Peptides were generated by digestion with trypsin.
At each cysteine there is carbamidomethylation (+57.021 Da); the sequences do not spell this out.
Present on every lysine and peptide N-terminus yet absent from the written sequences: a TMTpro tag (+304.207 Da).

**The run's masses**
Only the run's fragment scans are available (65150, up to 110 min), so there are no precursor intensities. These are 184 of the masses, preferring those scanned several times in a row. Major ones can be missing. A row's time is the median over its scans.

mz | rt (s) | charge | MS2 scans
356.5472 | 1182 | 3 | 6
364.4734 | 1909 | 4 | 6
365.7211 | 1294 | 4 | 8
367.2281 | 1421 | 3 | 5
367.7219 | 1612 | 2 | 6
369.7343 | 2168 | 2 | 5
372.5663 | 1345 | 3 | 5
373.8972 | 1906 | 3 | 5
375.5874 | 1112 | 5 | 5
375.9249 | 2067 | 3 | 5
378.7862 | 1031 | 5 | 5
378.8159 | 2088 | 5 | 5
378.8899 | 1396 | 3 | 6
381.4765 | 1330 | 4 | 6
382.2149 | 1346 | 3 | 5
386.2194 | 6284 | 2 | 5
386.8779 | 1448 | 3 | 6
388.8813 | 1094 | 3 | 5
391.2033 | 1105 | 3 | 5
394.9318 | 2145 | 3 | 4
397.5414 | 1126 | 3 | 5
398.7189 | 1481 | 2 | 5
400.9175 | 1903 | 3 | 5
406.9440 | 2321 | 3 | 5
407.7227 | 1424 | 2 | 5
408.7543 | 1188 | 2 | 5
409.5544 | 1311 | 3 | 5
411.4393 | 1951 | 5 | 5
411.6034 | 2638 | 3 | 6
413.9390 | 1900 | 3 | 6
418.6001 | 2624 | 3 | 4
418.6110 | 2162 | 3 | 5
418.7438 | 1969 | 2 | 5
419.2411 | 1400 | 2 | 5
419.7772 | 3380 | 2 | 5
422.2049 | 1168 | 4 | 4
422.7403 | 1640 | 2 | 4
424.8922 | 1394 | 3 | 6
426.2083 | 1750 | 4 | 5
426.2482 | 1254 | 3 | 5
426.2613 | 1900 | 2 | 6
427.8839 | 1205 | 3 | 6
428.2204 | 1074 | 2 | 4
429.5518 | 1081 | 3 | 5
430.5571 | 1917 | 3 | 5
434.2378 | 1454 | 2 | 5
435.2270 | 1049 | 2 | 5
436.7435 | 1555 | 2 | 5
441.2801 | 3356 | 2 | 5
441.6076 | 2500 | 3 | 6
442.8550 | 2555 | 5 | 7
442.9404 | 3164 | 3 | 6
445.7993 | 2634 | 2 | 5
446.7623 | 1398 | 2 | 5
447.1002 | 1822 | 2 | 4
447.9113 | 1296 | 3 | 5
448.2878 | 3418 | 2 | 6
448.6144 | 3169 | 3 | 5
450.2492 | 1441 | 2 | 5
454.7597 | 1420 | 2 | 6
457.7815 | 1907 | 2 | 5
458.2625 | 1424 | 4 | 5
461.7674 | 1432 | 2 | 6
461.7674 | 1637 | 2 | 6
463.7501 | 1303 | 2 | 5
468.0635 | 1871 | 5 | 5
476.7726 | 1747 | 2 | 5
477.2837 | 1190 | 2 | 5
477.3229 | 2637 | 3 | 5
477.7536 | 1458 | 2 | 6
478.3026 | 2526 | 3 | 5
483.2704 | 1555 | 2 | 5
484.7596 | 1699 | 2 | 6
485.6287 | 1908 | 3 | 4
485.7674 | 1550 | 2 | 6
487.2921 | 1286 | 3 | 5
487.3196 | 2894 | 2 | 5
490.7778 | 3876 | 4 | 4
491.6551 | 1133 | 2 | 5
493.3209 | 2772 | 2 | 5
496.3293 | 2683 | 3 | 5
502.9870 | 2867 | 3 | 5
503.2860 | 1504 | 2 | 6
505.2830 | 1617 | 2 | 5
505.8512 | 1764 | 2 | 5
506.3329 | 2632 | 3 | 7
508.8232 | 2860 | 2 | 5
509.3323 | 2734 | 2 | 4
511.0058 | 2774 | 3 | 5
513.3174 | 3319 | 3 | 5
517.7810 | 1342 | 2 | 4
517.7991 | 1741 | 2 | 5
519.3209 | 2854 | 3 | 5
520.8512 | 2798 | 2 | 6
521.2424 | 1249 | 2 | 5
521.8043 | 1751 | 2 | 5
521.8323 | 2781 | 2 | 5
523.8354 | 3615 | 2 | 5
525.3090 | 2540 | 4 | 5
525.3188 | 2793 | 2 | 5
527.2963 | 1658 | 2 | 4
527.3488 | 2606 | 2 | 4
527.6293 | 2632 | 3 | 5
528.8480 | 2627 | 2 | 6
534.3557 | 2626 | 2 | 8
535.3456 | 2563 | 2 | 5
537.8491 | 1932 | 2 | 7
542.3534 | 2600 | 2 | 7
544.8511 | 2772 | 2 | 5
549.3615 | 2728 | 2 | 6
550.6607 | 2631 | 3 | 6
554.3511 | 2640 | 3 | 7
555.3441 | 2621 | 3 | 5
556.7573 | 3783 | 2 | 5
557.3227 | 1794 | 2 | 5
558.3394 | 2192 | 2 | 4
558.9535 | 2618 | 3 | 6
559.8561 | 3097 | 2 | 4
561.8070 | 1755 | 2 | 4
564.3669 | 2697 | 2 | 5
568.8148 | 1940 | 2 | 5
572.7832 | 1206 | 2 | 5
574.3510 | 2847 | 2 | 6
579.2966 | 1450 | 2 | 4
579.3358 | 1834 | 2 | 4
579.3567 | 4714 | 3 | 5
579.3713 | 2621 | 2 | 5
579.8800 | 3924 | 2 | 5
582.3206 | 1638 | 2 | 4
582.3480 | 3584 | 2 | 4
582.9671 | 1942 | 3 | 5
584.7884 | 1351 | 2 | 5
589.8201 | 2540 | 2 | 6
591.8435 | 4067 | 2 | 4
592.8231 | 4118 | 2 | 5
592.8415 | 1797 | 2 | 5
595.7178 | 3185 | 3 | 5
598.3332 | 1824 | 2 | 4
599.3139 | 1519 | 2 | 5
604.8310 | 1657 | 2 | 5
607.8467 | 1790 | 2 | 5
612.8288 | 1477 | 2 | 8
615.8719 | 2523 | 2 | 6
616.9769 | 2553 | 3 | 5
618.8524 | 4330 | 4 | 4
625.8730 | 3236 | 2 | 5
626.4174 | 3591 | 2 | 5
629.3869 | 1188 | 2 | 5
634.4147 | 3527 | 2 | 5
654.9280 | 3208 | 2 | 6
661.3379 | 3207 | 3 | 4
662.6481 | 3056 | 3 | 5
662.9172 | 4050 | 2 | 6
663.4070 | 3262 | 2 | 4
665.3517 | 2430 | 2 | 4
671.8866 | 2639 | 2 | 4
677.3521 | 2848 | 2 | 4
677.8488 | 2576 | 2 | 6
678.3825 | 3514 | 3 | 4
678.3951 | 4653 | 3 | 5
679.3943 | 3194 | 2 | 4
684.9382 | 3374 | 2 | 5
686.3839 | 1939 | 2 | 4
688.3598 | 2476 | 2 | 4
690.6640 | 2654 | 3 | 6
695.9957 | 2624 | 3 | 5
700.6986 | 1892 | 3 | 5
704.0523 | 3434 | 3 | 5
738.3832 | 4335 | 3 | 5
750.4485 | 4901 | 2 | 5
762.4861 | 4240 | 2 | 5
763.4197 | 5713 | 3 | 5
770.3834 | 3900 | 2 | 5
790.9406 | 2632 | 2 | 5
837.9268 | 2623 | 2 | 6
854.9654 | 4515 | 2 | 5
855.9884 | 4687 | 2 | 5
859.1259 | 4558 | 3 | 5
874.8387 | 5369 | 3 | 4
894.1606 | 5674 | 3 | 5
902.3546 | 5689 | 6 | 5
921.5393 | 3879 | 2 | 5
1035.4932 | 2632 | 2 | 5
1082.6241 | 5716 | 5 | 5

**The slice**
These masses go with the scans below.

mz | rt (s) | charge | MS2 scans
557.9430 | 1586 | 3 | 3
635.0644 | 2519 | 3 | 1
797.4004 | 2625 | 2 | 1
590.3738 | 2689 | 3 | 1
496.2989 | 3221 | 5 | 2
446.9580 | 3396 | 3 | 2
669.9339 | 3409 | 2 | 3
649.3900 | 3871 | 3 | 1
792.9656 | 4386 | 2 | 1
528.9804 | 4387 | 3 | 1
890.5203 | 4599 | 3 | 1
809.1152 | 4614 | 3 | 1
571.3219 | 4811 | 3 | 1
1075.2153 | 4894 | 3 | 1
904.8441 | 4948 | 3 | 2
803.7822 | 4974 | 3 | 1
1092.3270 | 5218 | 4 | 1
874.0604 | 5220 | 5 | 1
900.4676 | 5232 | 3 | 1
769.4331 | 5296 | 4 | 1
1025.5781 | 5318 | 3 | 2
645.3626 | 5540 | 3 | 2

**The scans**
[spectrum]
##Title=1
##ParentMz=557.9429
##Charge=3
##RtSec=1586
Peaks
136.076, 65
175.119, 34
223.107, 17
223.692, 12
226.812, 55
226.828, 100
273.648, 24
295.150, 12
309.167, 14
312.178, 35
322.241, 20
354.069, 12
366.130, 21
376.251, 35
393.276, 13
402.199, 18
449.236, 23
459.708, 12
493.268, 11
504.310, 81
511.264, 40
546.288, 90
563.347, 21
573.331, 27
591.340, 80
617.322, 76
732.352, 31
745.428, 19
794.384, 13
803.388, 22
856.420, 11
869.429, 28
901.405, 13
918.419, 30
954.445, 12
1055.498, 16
Match: AQSYDADAPHHR
Conf.: 0.99
Annotation:
136.076: immonium Y
175.119: y1
273.648: y4++
295.150: y2-NH3
309.167: y5++
312.178: y2
366.130: int. SYD
376.251: b1
402.199: y7++
449.236: y3
459.708: y8++
504.310: b2
546.288: y4
563.347: a3
573.331: b3-H2O
591.340: b3
617.322: y5
732.352: y6
803.388: y7
869.429: b5
918.419: y8
1055.498: b7

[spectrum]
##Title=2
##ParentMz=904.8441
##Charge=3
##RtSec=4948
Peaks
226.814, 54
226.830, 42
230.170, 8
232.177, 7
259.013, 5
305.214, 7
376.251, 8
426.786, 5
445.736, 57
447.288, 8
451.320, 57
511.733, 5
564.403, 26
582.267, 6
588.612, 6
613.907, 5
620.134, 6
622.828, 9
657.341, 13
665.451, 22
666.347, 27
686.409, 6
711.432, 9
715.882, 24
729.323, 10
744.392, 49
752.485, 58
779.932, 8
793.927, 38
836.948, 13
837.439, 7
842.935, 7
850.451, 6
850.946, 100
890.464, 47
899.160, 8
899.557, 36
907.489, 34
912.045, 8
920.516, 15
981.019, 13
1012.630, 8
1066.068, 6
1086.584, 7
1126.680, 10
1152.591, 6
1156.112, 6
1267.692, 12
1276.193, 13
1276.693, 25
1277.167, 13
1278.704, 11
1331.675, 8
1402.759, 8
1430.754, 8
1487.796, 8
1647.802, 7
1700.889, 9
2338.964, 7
Match: ADRQDPVTGSVGVNLFSTLK
Conf.: 0.99
Annotation:
305.214: tag ion
376.251: b1
445.736: b5++
451.320: y1
564.403: y2
622.828: b9++
657.341: b10-H2O++
665.451: y3
666.347: b10++
715.882: b11++
744.392: b12++
752.485: y4
793.927: b13++
850.946: b14++
890.464: b5
899.160: precursor-NH3+++
899.557: y5
907.489: b15++
981.019: b16++
1012.630: y6
1066.068: b18-H2O++
1086.584: b7
1126.680: y7
1331.675: b10
1402.759: a11
1430.754: b11
1700.889: b14

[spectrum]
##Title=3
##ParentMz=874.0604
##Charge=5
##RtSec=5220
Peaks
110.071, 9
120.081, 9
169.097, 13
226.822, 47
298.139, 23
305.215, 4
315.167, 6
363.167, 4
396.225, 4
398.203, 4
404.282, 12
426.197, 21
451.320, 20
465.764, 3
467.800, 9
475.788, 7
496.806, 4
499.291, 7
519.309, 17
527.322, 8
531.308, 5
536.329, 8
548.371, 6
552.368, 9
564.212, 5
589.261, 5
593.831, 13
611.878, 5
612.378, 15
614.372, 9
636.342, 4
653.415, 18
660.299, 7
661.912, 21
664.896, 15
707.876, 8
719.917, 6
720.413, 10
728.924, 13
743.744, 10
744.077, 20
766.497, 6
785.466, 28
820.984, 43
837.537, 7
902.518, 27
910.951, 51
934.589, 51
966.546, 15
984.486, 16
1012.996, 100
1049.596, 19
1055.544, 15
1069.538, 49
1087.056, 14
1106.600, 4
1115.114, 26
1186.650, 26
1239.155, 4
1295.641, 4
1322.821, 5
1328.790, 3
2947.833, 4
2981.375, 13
Match: VN(+0.98)GFNVLHPMGYDAFGLPAEQYAIQTGVHPAITTK
Conf.: 0.98
Annotation:
110.071: immonium H
120.081: immonium F
169.097: int. PA
298.139: int. PAE
305.215: tag ion
363.167: int. QYA
404.282: b1
426.197: int. PAEQ
451.320: y1
467.800: y6++
519.309: b2
527.322: y7-H2O++
536.329: y7++
552.368: y2
564.212: int. PMGYD
589.261: int. PAEQY
593.831: b8++
614.372: y9++
653.415: y3
660.299: int. PAEQYA
664.896: y10++
707.876: b10++
719.917: y11-H2O++
720.413: y11-NH3++
728.924: y11++
743.744: y18+++
744.077: y18+++ iso1
766.497: y4
785.466: y12++
820.984: y13++
837.537: y5
902.518: y14++
910.951: b14++
934.589: y6
966.546: y15++
984.486: b15++
1012.996: b16++
1049.596: b7
1069.538: b17++
1106.600: y18-NH3++
1115.114: y18++
1186.650: b8
1328.790: y10

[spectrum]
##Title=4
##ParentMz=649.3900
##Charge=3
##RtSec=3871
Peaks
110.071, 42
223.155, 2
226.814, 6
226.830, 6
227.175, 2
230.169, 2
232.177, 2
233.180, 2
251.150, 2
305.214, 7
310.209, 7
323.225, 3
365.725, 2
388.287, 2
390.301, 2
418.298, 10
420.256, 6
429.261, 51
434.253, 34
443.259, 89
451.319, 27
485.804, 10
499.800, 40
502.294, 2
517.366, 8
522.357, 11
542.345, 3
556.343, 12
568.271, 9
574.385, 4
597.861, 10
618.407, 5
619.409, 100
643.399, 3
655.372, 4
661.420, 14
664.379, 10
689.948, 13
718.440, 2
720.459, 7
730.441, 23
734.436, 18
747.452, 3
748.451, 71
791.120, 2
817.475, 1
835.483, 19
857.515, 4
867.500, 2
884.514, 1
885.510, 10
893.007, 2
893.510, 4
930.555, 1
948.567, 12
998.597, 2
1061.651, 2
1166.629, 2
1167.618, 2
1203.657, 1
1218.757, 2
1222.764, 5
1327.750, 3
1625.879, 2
Match: LVGSSHLLTDPAK
Conf.: 0.99
Annotation:
110.071: immonium H
223.155: int. HL-CO
227.175: int. LL
251.150: int. HL
305.214: tag ion
310.209: y3++
390.301: a1
418.298: b1
434.253: b6-H2O++
443.259: b6++
451.319: y1
499.800: b7++
517.366: b2
522.357: y2
556.343: b8++
574.385: b3
597.861: b9-H2O++
619.409: y3
655.372: b10-H2O++
661.420: b4
664.379: b10++
720.459: a5
730.441: b5-H2O
734.436: y4
748.451: b5
817.475: y5-H2O
835.483: y5
857.515: a6
867.500: b6-H2O
885.510: b6
930.555: y6-H2O
948.567: y6
998.597: b7
1061.651: y7
1327.750: b10

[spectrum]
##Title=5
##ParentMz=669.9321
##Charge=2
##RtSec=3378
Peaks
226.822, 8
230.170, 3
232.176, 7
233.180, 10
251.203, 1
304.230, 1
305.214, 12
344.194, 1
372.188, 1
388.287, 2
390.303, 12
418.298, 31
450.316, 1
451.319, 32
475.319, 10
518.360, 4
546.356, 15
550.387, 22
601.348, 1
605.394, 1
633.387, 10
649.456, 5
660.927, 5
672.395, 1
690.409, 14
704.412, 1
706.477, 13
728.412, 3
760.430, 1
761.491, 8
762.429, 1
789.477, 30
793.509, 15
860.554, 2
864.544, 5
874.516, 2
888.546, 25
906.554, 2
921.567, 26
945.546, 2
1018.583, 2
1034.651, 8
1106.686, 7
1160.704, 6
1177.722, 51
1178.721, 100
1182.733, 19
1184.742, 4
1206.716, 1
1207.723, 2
Match: LGASGVVK
Conf.: 0.99
Annotation:
305.214: tag ion
390.303: a1
418.298: b1
451.319: y1
475.319: b2
518.360: a3
546.356: b3
550.387: y2
605.394: a4
633.387: b4
649.456: y3
660.927: precursor-H2O++
672.395: b5-H2O
690.409: b5
706.477: y4
789.477: b6
793.509: y5
860.554: a7
864.544: y6
888.546: b7
921.567: y7

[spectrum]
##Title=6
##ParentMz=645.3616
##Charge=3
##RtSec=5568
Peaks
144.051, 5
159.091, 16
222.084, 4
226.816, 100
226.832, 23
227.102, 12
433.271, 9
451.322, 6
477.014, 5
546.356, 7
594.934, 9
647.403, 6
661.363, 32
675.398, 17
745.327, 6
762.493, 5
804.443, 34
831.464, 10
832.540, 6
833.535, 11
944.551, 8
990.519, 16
Match: QLEEWLAVPLFER
Conf.: 0.99
Annotation:
159.091: immonium W
433.271: b1
546.356: b2
647.403: a3
661.363: y5
675.398: b3
804.443: b4
831.464: y7
944.551: y8
990.519: b5

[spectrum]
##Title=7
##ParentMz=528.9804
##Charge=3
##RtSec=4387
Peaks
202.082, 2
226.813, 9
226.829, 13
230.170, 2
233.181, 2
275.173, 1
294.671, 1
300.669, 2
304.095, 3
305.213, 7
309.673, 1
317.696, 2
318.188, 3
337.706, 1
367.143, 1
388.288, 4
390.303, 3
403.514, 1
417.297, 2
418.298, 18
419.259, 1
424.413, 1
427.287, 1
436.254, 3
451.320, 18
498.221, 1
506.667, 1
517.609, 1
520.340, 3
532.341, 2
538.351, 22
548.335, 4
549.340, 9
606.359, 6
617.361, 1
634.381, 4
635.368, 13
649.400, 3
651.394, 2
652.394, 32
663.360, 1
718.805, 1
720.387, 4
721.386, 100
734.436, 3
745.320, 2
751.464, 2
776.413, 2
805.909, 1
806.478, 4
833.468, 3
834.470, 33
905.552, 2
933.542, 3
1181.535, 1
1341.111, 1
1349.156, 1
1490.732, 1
Match: LMGDLVNSK
Conf.: 0.99
Annotation:
202.082: int. NS
304.095: int. MGD
305.213: tag ion
317.696: y3-H2O++
318.188: y3-NH3++
390.303: a1
418.298: b1
451.320: y1
520.340: y2-H2O
538.351: y2
549.340: b2
606.359: b3
634.381: y3-H2O
635.368: y3-NH3
652.394: y3
721.386: b4
734.436: y4-NH3
751.464: y4
806.478: a5
834.470: b5
933.542: b6

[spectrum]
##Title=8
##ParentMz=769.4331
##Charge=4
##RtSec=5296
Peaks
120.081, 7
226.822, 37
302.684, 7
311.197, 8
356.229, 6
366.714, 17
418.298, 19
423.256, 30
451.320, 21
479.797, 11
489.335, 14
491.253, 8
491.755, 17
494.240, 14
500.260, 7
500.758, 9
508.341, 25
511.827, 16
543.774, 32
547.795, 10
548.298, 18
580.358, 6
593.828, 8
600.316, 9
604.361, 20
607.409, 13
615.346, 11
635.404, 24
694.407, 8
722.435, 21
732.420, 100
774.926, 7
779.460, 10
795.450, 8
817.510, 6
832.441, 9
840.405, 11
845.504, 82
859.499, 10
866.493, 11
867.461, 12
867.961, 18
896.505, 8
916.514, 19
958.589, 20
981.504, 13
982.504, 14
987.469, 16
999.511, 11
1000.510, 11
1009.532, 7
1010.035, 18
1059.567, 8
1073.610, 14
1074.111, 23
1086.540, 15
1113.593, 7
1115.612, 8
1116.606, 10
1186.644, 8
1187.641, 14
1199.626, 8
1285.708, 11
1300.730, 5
Match: IADQLIVGGGIAN(+0.98)TFIAAQGHDVGK
Conf.: 0.55
Alternative assignments: IADQLIVGGGIANTFIAAQ(+0.98)GHDVGK - 0.30
Annotation for the first candidate:
120.081: immonium F
418.298: b1
451.320: y1
489.335: b2
508.341: y2
593.828: y9++
604.361: b3
607.409: y3
722.435: y4
732.420: b4
817.510: a5
845.504: b5
859.499: y5
867.461: y14++
867.961: y14++ iso1
916.514: y6
958.589: b6
1009.532: y18++
1115.612: y8
1116.606: y8 iso1
1186.644: y9

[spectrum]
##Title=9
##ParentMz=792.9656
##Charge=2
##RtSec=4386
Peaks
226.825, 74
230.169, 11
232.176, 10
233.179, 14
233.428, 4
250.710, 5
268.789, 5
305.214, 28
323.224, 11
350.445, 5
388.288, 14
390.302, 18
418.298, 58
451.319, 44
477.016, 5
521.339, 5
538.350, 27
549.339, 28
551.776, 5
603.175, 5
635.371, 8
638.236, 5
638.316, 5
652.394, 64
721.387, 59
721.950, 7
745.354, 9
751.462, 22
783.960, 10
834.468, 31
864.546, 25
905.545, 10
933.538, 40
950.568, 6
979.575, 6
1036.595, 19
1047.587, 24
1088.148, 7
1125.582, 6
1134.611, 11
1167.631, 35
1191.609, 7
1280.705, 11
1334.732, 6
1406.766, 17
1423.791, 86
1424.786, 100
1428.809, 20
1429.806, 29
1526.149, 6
Same neutral mass as scan 7, at another charge and at about the same time. The peaks in common include that scan's b2, b4, b5, b6, y1, y2, y3 and y4.
Match: LMGDLVNSK
Conf.: 0.99
Annotation:
305.214: tag ion
390.302: a1
418.298: b1
451.319: y1
521.339: a2
538.350: y2
549.339: b2
635.371: y3-NH3
652.394: y3
721.387: b4
751.462: y4
783.960: precursor-H2O++
834.468: b5
864.546: y5
905.545: a6
933.538: b6
979.575: y6
1036.595: y7
1047.587: b7
1134.611: b8
1167.631: y8

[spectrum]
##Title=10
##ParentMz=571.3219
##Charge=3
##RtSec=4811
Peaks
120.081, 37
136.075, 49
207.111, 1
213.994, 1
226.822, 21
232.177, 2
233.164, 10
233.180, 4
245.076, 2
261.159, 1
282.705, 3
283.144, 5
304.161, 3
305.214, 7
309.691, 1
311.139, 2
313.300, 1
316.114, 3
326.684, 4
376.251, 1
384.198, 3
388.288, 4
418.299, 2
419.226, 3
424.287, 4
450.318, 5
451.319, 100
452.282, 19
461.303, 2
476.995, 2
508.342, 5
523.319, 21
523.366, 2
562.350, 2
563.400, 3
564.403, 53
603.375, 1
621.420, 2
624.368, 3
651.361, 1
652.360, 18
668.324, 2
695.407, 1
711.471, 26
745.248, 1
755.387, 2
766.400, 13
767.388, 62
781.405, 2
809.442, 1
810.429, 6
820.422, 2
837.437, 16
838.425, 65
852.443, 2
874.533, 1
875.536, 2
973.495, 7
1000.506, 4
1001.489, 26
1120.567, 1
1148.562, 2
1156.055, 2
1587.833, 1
Match: FAEN(+0.98)AYFIK
Conf.: 0.99
Annotation:
120.081: immonium F
136.075: immonium Y
233.164: int. FI-CO
245.076: int. EN(+0.98)
261.159: int. FI
282.705: y2++
283.144: int. YF-CO
305.214: tag ion
311.139: int. YF
316.114: int. AEN(+0.98)
424.287: a1
451.319: y1
452.282: b1
523.319: b2
564.403: y2
624.368: a3
652.360: b3
711.471: y3
767.388: b4
810.429: a5
820.422: b5-H2O
838.425: b5
874.533: y4
973.495: a6
1001.489: b6
1120.567: a7
1148.562: b7

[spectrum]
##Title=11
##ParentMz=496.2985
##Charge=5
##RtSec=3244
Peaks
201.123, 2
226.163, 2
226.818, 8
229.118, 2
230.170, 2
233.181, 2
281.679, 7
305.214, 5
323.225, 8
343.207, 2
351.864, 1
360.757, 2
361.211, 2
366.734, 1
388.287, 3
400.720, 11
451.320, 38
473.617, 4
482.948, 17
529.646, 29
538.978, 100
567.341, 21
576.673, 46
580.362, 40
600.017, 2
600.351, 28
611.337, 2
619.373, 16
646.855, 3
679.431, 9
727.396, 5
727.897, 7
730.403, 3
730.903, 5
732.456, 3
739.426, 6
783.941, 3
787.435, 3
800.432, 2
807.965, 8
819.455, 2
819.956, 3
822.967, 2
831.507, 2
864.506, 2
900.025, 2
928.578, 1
Match: unassigned

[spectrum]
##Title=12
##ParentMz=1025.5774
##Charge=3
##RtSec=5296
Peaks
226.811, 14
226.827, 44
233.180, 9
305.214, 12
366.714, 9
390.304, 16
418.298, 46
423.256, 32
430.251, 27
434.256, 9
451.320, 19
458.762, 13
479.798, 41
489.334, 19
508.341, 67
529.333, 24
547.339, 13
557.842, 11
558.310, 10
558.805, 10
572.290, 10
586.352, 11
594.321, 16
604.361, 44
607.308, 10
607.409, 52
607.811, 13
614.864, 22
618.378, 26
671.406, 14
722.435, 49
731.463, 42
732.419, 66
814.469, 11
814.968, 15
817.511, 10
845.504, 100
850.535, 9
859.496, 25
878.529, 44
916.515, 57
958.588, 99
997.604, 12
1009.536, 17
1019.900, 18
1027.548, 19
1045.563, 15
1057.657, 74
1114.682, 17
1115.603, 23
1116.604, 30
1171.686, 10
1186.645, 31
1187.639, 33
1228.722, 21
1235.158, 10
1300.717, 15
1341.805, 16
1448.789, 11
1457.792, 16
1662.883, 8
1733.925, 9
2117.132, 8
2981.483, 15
Match: IADQLIVGGGIANTFIAAQ(+0.98)GHDVGK
Conf.: 0.99
Annotation:
305.214: tag ion
390.304: a1
418.298: b1
430.251: y5++
451.320: y1
458.762: y6++
489.334: b2
508.341: y2
558.805: y8++
586.352: b3-H2O
594.321: y9++
604.361: b3
607.409: y3
722.435: y4
732.419: b4
817.511: a5
845.504: b5
859.496: y5
916.515: y6
958.588: b6
1009.536: y18++
1019.900: precursor-NH3+++
1027.548: y7-H2O
1045.563: y7
1057.657: b7
1114.682: b8
1115.603: y20++
1116.604: y8
1187.639: y9
1228.722: b10
1300.717: y10
1341.805: b11
1662.883: y13
1733.925: y14
2117.132: y19

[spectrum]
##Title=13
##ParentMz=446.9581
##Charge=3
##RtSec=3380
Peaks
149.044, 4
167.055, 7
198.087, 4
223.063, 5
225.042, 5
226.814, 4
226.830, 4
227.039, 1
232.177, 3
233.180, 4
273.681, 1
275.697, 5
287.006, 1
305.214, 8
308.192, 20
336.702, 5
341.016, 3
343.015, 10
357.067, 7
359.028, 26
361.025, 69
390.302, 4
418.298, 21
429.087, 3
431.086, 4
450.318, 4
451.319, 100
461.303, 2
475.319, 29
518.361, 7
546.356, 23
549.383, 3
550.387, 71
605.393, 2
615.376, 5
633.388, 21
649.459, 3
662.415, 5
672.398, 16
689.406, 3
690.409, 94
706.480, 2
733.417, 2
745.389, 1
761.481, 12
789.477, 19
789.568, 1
The same neutral mass as scan 5, in a different charge state and at about the same time. Recurring here: that scan's b3, b4, b5, b6, y1, y2, y3 and y4.
Match: LGASGVVK
Conf.: 0.99
Annotation:
275.697: y2++
305.214: tag ion
390.302: a1
418.298: b1
451.319: y1
475.319: b2
518.361: a3
546.356: b3
550.387: y2
605.393: a4
615.376: b4-H2O
633.388: b4
649.459: y3
662.415: a5
672.398: b5-H2O
690.409: b5
706.480: y4
761.481: a6
789.477: b6

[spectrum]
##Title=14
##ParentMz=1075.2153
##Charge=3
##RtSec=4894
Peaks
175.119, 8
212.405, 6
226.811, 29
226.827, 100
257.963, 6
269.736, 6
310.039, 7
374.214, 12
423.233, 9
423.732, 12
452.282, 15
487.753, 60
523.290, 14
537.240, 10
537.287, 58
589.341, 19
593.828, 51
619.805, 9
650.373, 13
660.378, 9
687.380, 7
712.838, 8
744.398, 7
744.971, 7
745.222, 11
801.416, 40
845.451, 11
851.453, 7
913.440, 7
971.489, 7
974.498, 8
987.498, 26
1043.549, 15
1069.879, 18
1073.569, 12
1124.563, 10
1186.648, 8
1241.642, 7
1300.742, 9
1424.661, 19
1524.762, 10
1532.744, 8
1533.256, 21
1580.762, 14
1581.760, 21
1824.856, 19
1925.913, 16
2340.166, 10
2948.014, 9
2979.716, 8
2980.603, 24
Match: FHAGQEVLLTGWGVGENHWGGLAEQAR
Conf.: 0.99
Annotation:
175.119: y1
374.214: y3
423.233: b5++
452.282: b1
487.753: b6++
537.287: b7++
589.341: b2
593.828: b8++
619.805: y11++
650.373: b9++
660.378: b3
687.380: y6
712.838: y13++
744.398: y7
801.416: y8
845.451: b5
974.498: b6
987.498: y9
1073.569: b7
1124.563: y10
1186.648: b8
1424.661: y13
1580.762: y15
1581.760: y15 iso1

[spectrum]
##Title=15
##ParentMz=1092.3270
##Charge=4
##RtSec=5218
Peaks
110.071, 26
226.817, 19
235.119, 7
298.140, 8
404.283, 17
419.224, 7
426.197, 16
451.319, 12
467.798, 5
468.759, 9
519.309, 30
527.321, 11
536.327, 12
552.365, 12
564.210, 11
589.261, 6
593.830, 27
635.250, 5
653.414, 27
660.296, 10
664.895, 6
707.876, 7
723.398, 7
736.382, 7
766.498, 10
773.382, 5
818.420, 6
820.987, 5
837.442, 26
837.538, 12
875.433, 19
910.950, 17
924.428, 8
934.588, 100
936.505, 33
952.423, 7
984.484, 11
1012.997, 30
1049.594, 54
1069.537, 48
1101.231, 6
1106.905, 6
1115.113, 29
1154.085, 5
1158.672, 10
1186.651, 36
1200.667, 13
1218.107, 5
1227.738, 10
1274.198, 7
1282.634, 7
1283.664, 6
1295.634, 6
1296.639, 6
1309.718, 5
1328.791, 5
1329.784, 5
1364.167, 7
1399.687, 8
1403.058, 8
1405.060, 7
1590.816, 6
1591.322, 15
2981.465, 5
Same neutral mass as scan 3, in a different charge state and at about the same time. The peaks in common include scan 3's y5, y6, y6++, y7++, y10, y10++, y13++ and y18++.
Match: VN(+0.98)GFNVLHPMGYDAFGLPAEQYAIQTGVHPAITTK
Conf.: 0.99
Annotation:
110.071: immonium H
235.119: int. HP
298.140: int. PAE
404.283: b1
426.197: int. PAEQ
451.319: y1
467.798: y6++
519.309: b2
527.321: y7-H2O++
536.327: y7++
552.365: y2
564.210: int. PMGYD
589.261: int. PAEQY
593.830: b8++
635.250: int. PMGYDA
653.414: y3
660.296: int. PAEQYA
664.895: y10++
707.876: b10++
723.398: b4
736.382: b11++
766.498: y4
820.987: y13++
837.442: b5
837.538: y5
875.433: b13++
910.950: b14++
934.588: y6
936.505: b6
984.484: b15++
1012.997: b16++
1049.594: b7
1069.537: b17++
1115.113: y18++
1186.651: b8
1218.107: b20++
1227.738: y9
1328.791: y10
1329.784: y10 iso1
1590.816: y27++
1591.322: y27++ iso1

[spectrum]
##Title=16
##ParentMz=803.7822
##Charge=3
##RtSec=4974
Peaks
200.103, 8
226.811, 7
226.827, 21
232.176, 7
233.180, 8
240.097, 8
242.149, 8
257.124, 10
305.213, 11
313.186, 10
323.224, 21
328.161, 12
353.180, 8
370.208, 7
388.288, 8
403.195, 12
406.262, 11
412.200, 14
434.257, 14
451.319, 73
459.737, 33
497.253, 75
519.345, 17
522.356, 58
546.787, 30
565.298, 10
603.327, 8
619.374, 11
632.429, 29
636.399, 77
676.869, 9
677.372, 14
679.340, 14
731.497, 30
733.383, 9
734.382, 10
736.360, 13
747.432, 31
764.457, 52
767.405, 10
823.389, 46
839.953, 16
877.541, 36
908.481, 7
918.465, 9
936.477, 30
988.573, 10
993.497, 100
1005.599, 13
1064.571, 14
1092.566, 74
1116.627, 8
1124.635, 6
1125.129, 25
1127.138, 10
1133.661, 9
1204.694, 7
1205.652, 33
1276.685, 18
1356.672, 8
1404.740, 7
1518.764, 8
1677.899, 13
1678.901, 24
Match: EMNGSLGVLAQQLQNAK
Conf.: 0.99
Annotation:
200.103: int. AQ
242.149: int. QL
257.124: int. QQ
305.213: tag ion
313.186: int. LAQ
328.161: int. AQQ
370.208: int. QQL
406.262: a1
434.257: b1
451.319: y1
522.356: y2
565.298: b2
619.374: y3-NH3
636.399: y3
679.340: b3
736.360: b4
747.432: y4-NH3
764.457: y4
823.389: b5
877.541: y5
908.481: a6
918.465: b6-H2O
936.477: b6
988.573: y6-NH3
993.497: b7
1005.599: y6
1064.571: a8
1092.566: b8
1116.627: y7-NH3
1133.661: y7
1204.694: y8
1205.652: b9
1276.685: b10
1404.740: b11

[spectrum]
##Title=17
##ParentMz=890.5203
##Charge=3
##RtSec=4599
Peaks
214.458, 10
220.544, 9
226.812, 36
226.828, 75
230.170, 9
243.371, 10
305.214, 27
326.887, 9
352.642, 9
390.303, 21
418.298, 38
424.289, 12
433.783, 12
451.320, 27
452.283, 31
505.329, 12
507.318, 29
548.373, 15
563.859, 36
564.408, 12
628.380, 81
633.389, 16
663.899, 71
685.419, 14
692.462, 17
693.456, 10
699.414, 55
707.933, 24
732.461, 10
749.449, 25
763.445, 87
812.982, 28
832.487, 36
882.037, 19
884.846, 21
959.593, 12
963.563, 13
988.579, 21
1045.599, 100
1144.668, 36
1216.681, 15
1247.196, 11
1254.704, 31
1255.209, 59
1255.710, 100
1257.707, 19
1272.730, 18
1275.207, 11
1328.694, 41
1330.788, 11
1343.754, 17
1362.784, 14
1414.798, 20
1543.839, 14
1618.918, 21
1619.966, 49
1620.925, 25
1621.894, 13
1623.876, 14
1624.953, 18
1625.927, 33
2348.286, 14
Match: KEFIEAAQVGGVSTSGIVIR
Conf.: 0.99
Annotation:
305.214: tag ion
433.783: b2++
507.318: b3++
563.859: b4++
628.380: b5++
663.899: b6++
699.414: b7++
763.445: b8++
812.982: b9++
832.487: y8
884.846: precursor-NH3+++
988.579: y10
1045.599: y11
1144.668: y12
1254.704: y13-H2O
1255.710: y13-NH3
1272.730: y13
1343.754: y14
1414.798: y15
1543.839: y16
1624.953: b9
Likely co-fragmented peptide: ISNLNIEQLK/2 at m/z 890.54, with y1 451.320, b2 505.329, y2 564.408, y3 692.462, b4 732.461, b8 1216.681, y9 1362.784

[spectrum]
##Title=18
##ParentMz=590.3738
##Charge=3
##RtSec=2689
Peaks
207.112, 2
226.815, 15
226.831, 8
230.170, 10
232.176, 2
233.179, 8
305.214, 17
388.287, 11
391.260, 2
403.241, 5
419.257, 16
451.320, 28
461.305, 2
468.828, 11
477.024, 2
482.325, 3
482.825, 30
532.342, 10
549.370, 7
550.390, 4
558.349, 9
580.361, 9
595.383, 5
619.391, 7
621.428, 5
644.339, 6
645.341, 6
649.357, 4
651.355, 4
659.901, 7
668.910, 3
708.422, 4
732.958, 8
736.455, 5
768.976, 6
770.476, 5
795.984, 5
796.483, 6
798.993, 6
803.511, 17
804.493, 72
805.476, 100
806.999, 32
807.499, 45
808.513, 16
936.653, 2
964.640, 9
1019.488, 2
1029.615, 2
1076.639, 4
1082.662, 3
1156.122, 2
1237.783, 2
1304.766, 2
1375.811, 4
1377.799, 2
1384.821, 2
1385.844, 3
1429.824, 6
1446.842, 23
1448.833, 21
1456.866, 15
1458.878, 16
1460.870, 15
Match: NLKPQEK
Conf.: 0.99
Annotation:
305.214: tag ion
391.260: a1
403.241: y4++
419.257: b1
451.320: y1
482.825: b3++
532.342: b2
580.361: y2
595.383: b5++
619.391: y5++
659.901: b6++
708.422: y3
805.476: y4
936.653: a3
964.640: b3
1237.783: y5

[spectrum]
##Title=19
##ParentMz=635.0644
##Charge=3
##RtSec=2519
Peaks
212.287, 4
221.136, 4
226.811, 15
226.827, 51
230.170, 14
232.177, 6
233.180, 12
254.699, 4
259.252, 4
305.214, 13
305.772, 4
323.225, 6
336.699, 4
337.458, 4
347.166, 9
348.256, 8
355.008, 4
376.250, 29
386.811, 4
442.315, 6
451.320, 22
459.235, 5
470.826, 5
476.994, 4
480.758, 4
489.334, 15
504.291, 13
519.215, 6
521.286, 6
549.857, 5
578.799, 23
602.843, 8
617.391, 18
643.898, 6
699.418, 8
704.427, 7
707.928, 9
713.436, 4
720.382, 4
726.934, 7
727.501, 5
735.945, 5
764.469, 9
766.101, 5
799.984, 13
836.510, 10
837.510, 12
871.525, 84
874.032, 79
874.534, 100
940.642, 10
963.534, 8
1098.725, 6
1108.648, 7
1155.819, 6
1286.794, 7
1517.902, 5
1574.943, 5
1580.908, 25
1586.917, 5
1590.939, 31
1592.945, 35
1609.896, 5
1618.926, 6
Match: AIQSTSAGKK
Conf.: 0.99
Annotation:
305.214: tag ion
348.256: a1
376.250: b1
442.315: y2++
451.320: y1
470.826: y3++
489.334: b2
549.857: y5++
617.391: b3
643.898: y7++
699.418: y8-NH3++
704.427: b4
707.928: y8++
726.934: b9++
764.469: y9++
940.642: y3
963.534: b7
1098.725: y5
1286.794: y7

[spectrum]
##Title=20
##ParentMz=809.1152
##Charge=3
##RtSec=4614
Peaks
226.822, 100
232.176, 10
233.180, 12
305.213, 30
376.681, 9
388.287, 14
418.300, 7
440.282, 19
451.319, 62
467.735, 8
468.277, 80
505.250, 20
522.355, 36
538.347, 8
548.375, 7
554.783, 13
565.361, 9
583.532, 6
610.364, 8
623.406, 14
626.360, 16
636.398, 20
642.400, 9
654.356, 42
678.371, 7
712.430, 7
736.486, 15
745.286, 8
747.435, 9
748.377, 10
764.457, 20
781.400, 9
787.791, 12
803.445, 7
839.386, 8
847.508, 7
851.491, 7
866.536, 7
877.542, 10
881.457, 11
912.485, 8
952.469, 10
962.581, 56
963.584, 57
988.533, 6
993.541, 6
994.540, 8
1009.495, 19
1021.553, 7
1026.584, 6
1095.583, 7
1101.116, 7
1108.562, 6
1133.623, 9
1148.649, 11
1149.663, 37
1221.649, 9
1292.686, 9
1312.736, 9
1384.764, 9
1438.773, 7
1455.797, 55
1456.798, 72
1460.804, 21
Relative to scan 16, the neutral mass is about 16.00 Da heavier. Shared peaks include scan 16's y1, y2, y3, y4 and y5. Shifted by that mass: scan 16's b5 to 839.386, b6 to 952.469, b7 to 1009.495, b8 to 1108.562, b9 to 1221.649.
Match: EM(+15.99)NGSLGVLAQQLQNAK
Conf.: 0.99
Annotation:
305.213: tag ion
451.319: y1
522.355: y2
636.398: y3
747.435: y4-NH3
764.457: y4
803.445: precursor-NH3+++
839.386: b5
877.542: y5
952.469: b6
1009.495: b7
1108.562: b8
1221.649: b9
1292.686: b10
Likely co-fragmented peptide: YWPELTAK/2 at m/z 808.47, with y3 623.406, b2 654.356, y4 736.486, y6 962.581, b5 993.541

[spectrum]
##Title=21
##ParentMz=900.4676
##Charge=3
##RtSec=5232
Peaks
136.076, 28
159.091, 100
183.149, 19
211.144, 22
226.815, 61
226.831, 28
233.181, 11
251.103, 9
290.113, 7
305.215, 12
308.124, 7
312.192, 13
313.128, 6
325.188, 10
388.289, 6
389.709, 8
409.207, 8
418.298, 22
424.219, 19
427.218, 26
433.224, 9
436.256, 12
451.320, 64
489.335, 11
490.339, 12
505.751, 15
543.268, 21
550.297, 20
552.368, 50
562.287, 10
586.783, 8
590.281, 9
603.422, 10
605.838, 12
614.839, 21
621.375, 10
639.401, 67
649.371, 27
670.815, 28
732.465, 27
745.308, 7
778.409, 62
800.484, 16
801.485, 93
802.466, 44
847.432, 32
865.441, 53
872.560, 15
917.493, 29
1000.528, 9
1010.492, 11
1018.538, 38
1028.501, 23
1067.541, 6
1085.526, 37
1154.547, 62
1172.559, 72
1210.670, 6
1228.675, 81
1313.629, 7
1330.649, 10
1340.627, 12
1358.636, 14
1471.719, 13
Match: MNVESYGSWLPLTDYSTK
Conf.: 0.99
Annotation:
136.076: immonium Y
159.091: immonium W
183.149: int. LP-CO
211.144: int. LP
251.103: int. SY
290.113: int. SYG-H2O
305.215: tag ion
308.124: int. SYG
312.192: int. PLT
427.218: int. PLTD
436.256: b1
451.320: y1
550.297: b2
552.368: y2
590.281: int. PLTDY
605.838: y8-H2O++
614.839: y8++
621.375: a3
639.401: y3
649.371: b3
778.409: b4
802.466: y4
847.432: b5-H2O
865.441: b5
917.493: y5
1000.528: y6-H2O
1010.492: b6-H2O
1018.538: y6
1028.501: b6
1085.526: b7
1154.547: b8-H2O
1172.559: b8
1210.670: y8-H2O
1228.675: y8
1330.649: a9
1340.627: b9-H2O
1358.636: b9
1471.719: b10

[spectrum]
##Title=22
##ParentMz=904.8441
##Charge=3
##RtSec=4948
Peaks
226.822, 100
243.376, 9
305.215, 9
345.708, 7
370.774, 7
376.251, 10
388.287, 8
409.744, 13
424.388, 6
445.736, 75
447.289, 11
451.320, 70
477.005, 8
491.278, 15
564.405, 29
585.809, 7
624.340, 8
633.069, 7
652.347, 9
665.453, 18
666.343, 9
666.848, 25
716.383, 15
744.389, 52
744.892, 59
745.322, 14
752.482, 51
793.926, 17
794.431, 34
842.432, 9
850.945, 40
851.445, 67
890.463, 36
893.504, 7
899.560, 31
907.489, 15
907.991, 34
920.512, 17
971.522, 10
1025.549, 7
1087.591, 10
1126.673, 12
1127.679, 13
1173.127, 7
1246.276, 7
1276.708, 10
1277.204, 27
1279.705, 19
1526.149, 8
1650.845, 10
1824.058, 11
Same precursor as scan 2 and at about the same time. Shared peaks include that scan's b14++, b15++, y1, y2, y3, y4, y5 and y7.
Match: ADRQDPVTGSVGVNLFSTLK
Conf.: 0.99
Annotation:
305.215: tag ion
376.251: b1
445.736: b5++
451.320: y1
491.278: b2
564.405: y2
585.809: b8-NH3++
665.453: y3
666.343: b10++
744.389: b12++
744.892: b12++ iso1
752.482: y4
793.926: b13++
842.432: b14-NH3++
850.945: b14++
851.445: b14++ iso1
890.463: b5
899.560: y5
907.489: b15++
1126.673: y7
1127.679: y7 iso1

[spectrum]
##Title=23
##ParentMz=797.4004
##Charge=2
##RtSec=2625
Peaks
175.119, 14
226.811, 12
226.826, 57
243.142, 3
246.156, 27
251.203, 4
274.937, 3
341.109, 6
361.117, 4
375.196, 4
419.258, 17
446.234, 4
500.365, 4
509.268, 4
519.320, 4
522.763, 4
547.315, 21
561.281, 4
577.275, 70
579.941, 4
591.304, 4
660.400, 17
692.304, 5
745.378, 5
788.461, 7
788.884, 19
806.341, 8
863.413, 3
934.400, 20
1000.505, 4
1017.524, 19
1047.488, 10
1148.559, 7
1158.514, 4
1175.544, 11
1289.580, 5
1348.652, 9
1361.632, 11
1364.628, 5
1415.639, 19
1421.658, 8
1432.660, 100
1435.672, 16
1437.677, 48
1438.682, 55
Match: NQIQNDMAEAR
Conf.: 0.99
Annotation:
175.119: y1
246.156: y2
361.117: int. NDM
375.196: y3
419.258: b1
446.234: y4
519.320: a2
547.315: b2
577.275: y5
660.400: b3
692.304: y6
788.461: b4
788.884: precursor-NH3++
806.341: y7
934.400: y8
1000.505: b6-NH3
1017.524: b6
1047.488: y9
1148.559: b7
1158.514: y10-NH3
1175.544: y10
1348.652: b9

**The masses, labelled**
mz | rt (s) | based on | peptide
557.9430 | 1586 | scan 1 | AQSYDADAPHHR
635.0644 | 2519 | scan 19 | AIQSTSAGKK
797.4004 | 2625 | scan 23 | NQIQNDMAEAR
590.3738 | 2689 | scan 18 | NLKPQEK
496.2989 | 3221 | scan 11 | unknown
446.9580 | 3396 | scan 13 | LGASGVVK
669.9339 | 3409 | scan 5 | LGASGVVK
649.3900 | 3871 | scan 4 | LVGSSHLLTDPAK
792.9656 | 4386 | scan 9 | LMGDLVNSK
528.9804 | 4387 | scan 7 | LMGDLVNSK
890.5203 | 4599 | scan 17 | KEFIEAAQVGGVSTSGIVIR
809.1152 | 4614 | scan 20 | EM(+15.99)NGSLGVLAQQLQNAK
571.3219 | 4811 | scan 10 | FAEN(+0.98)AYFIK
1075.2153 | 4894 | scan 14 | FHAGQEVLLTGWGVGENHWGGLAEQAR
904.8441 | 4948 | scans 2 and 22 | ADRQDPVTGSVGVNLFSTLK
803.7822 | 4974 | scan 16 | EMNGSLGVLAQQLQNAK
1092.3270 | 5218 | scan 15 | VN(+0.98)GFNVLHPMGYDAFGLPAEQYAIQTGVHPAITTK
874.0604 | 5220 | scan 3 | VN(+0.98)GFNVLHPMGYDAFGLPAEQYAIQTGVHPAITTK
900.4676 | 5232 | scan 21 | MNVESYGSWLPLTDYSTK
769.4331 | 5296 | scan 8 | IADQLIVGGGIAN(+0.98)TFIAAQGHDVGK (site uncertain)
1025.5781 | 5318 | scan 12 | IADQLIVGGGIANTFIAAQ(+0.98)GHDVGK
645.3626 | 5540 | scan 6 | QLEEWLAVPLFER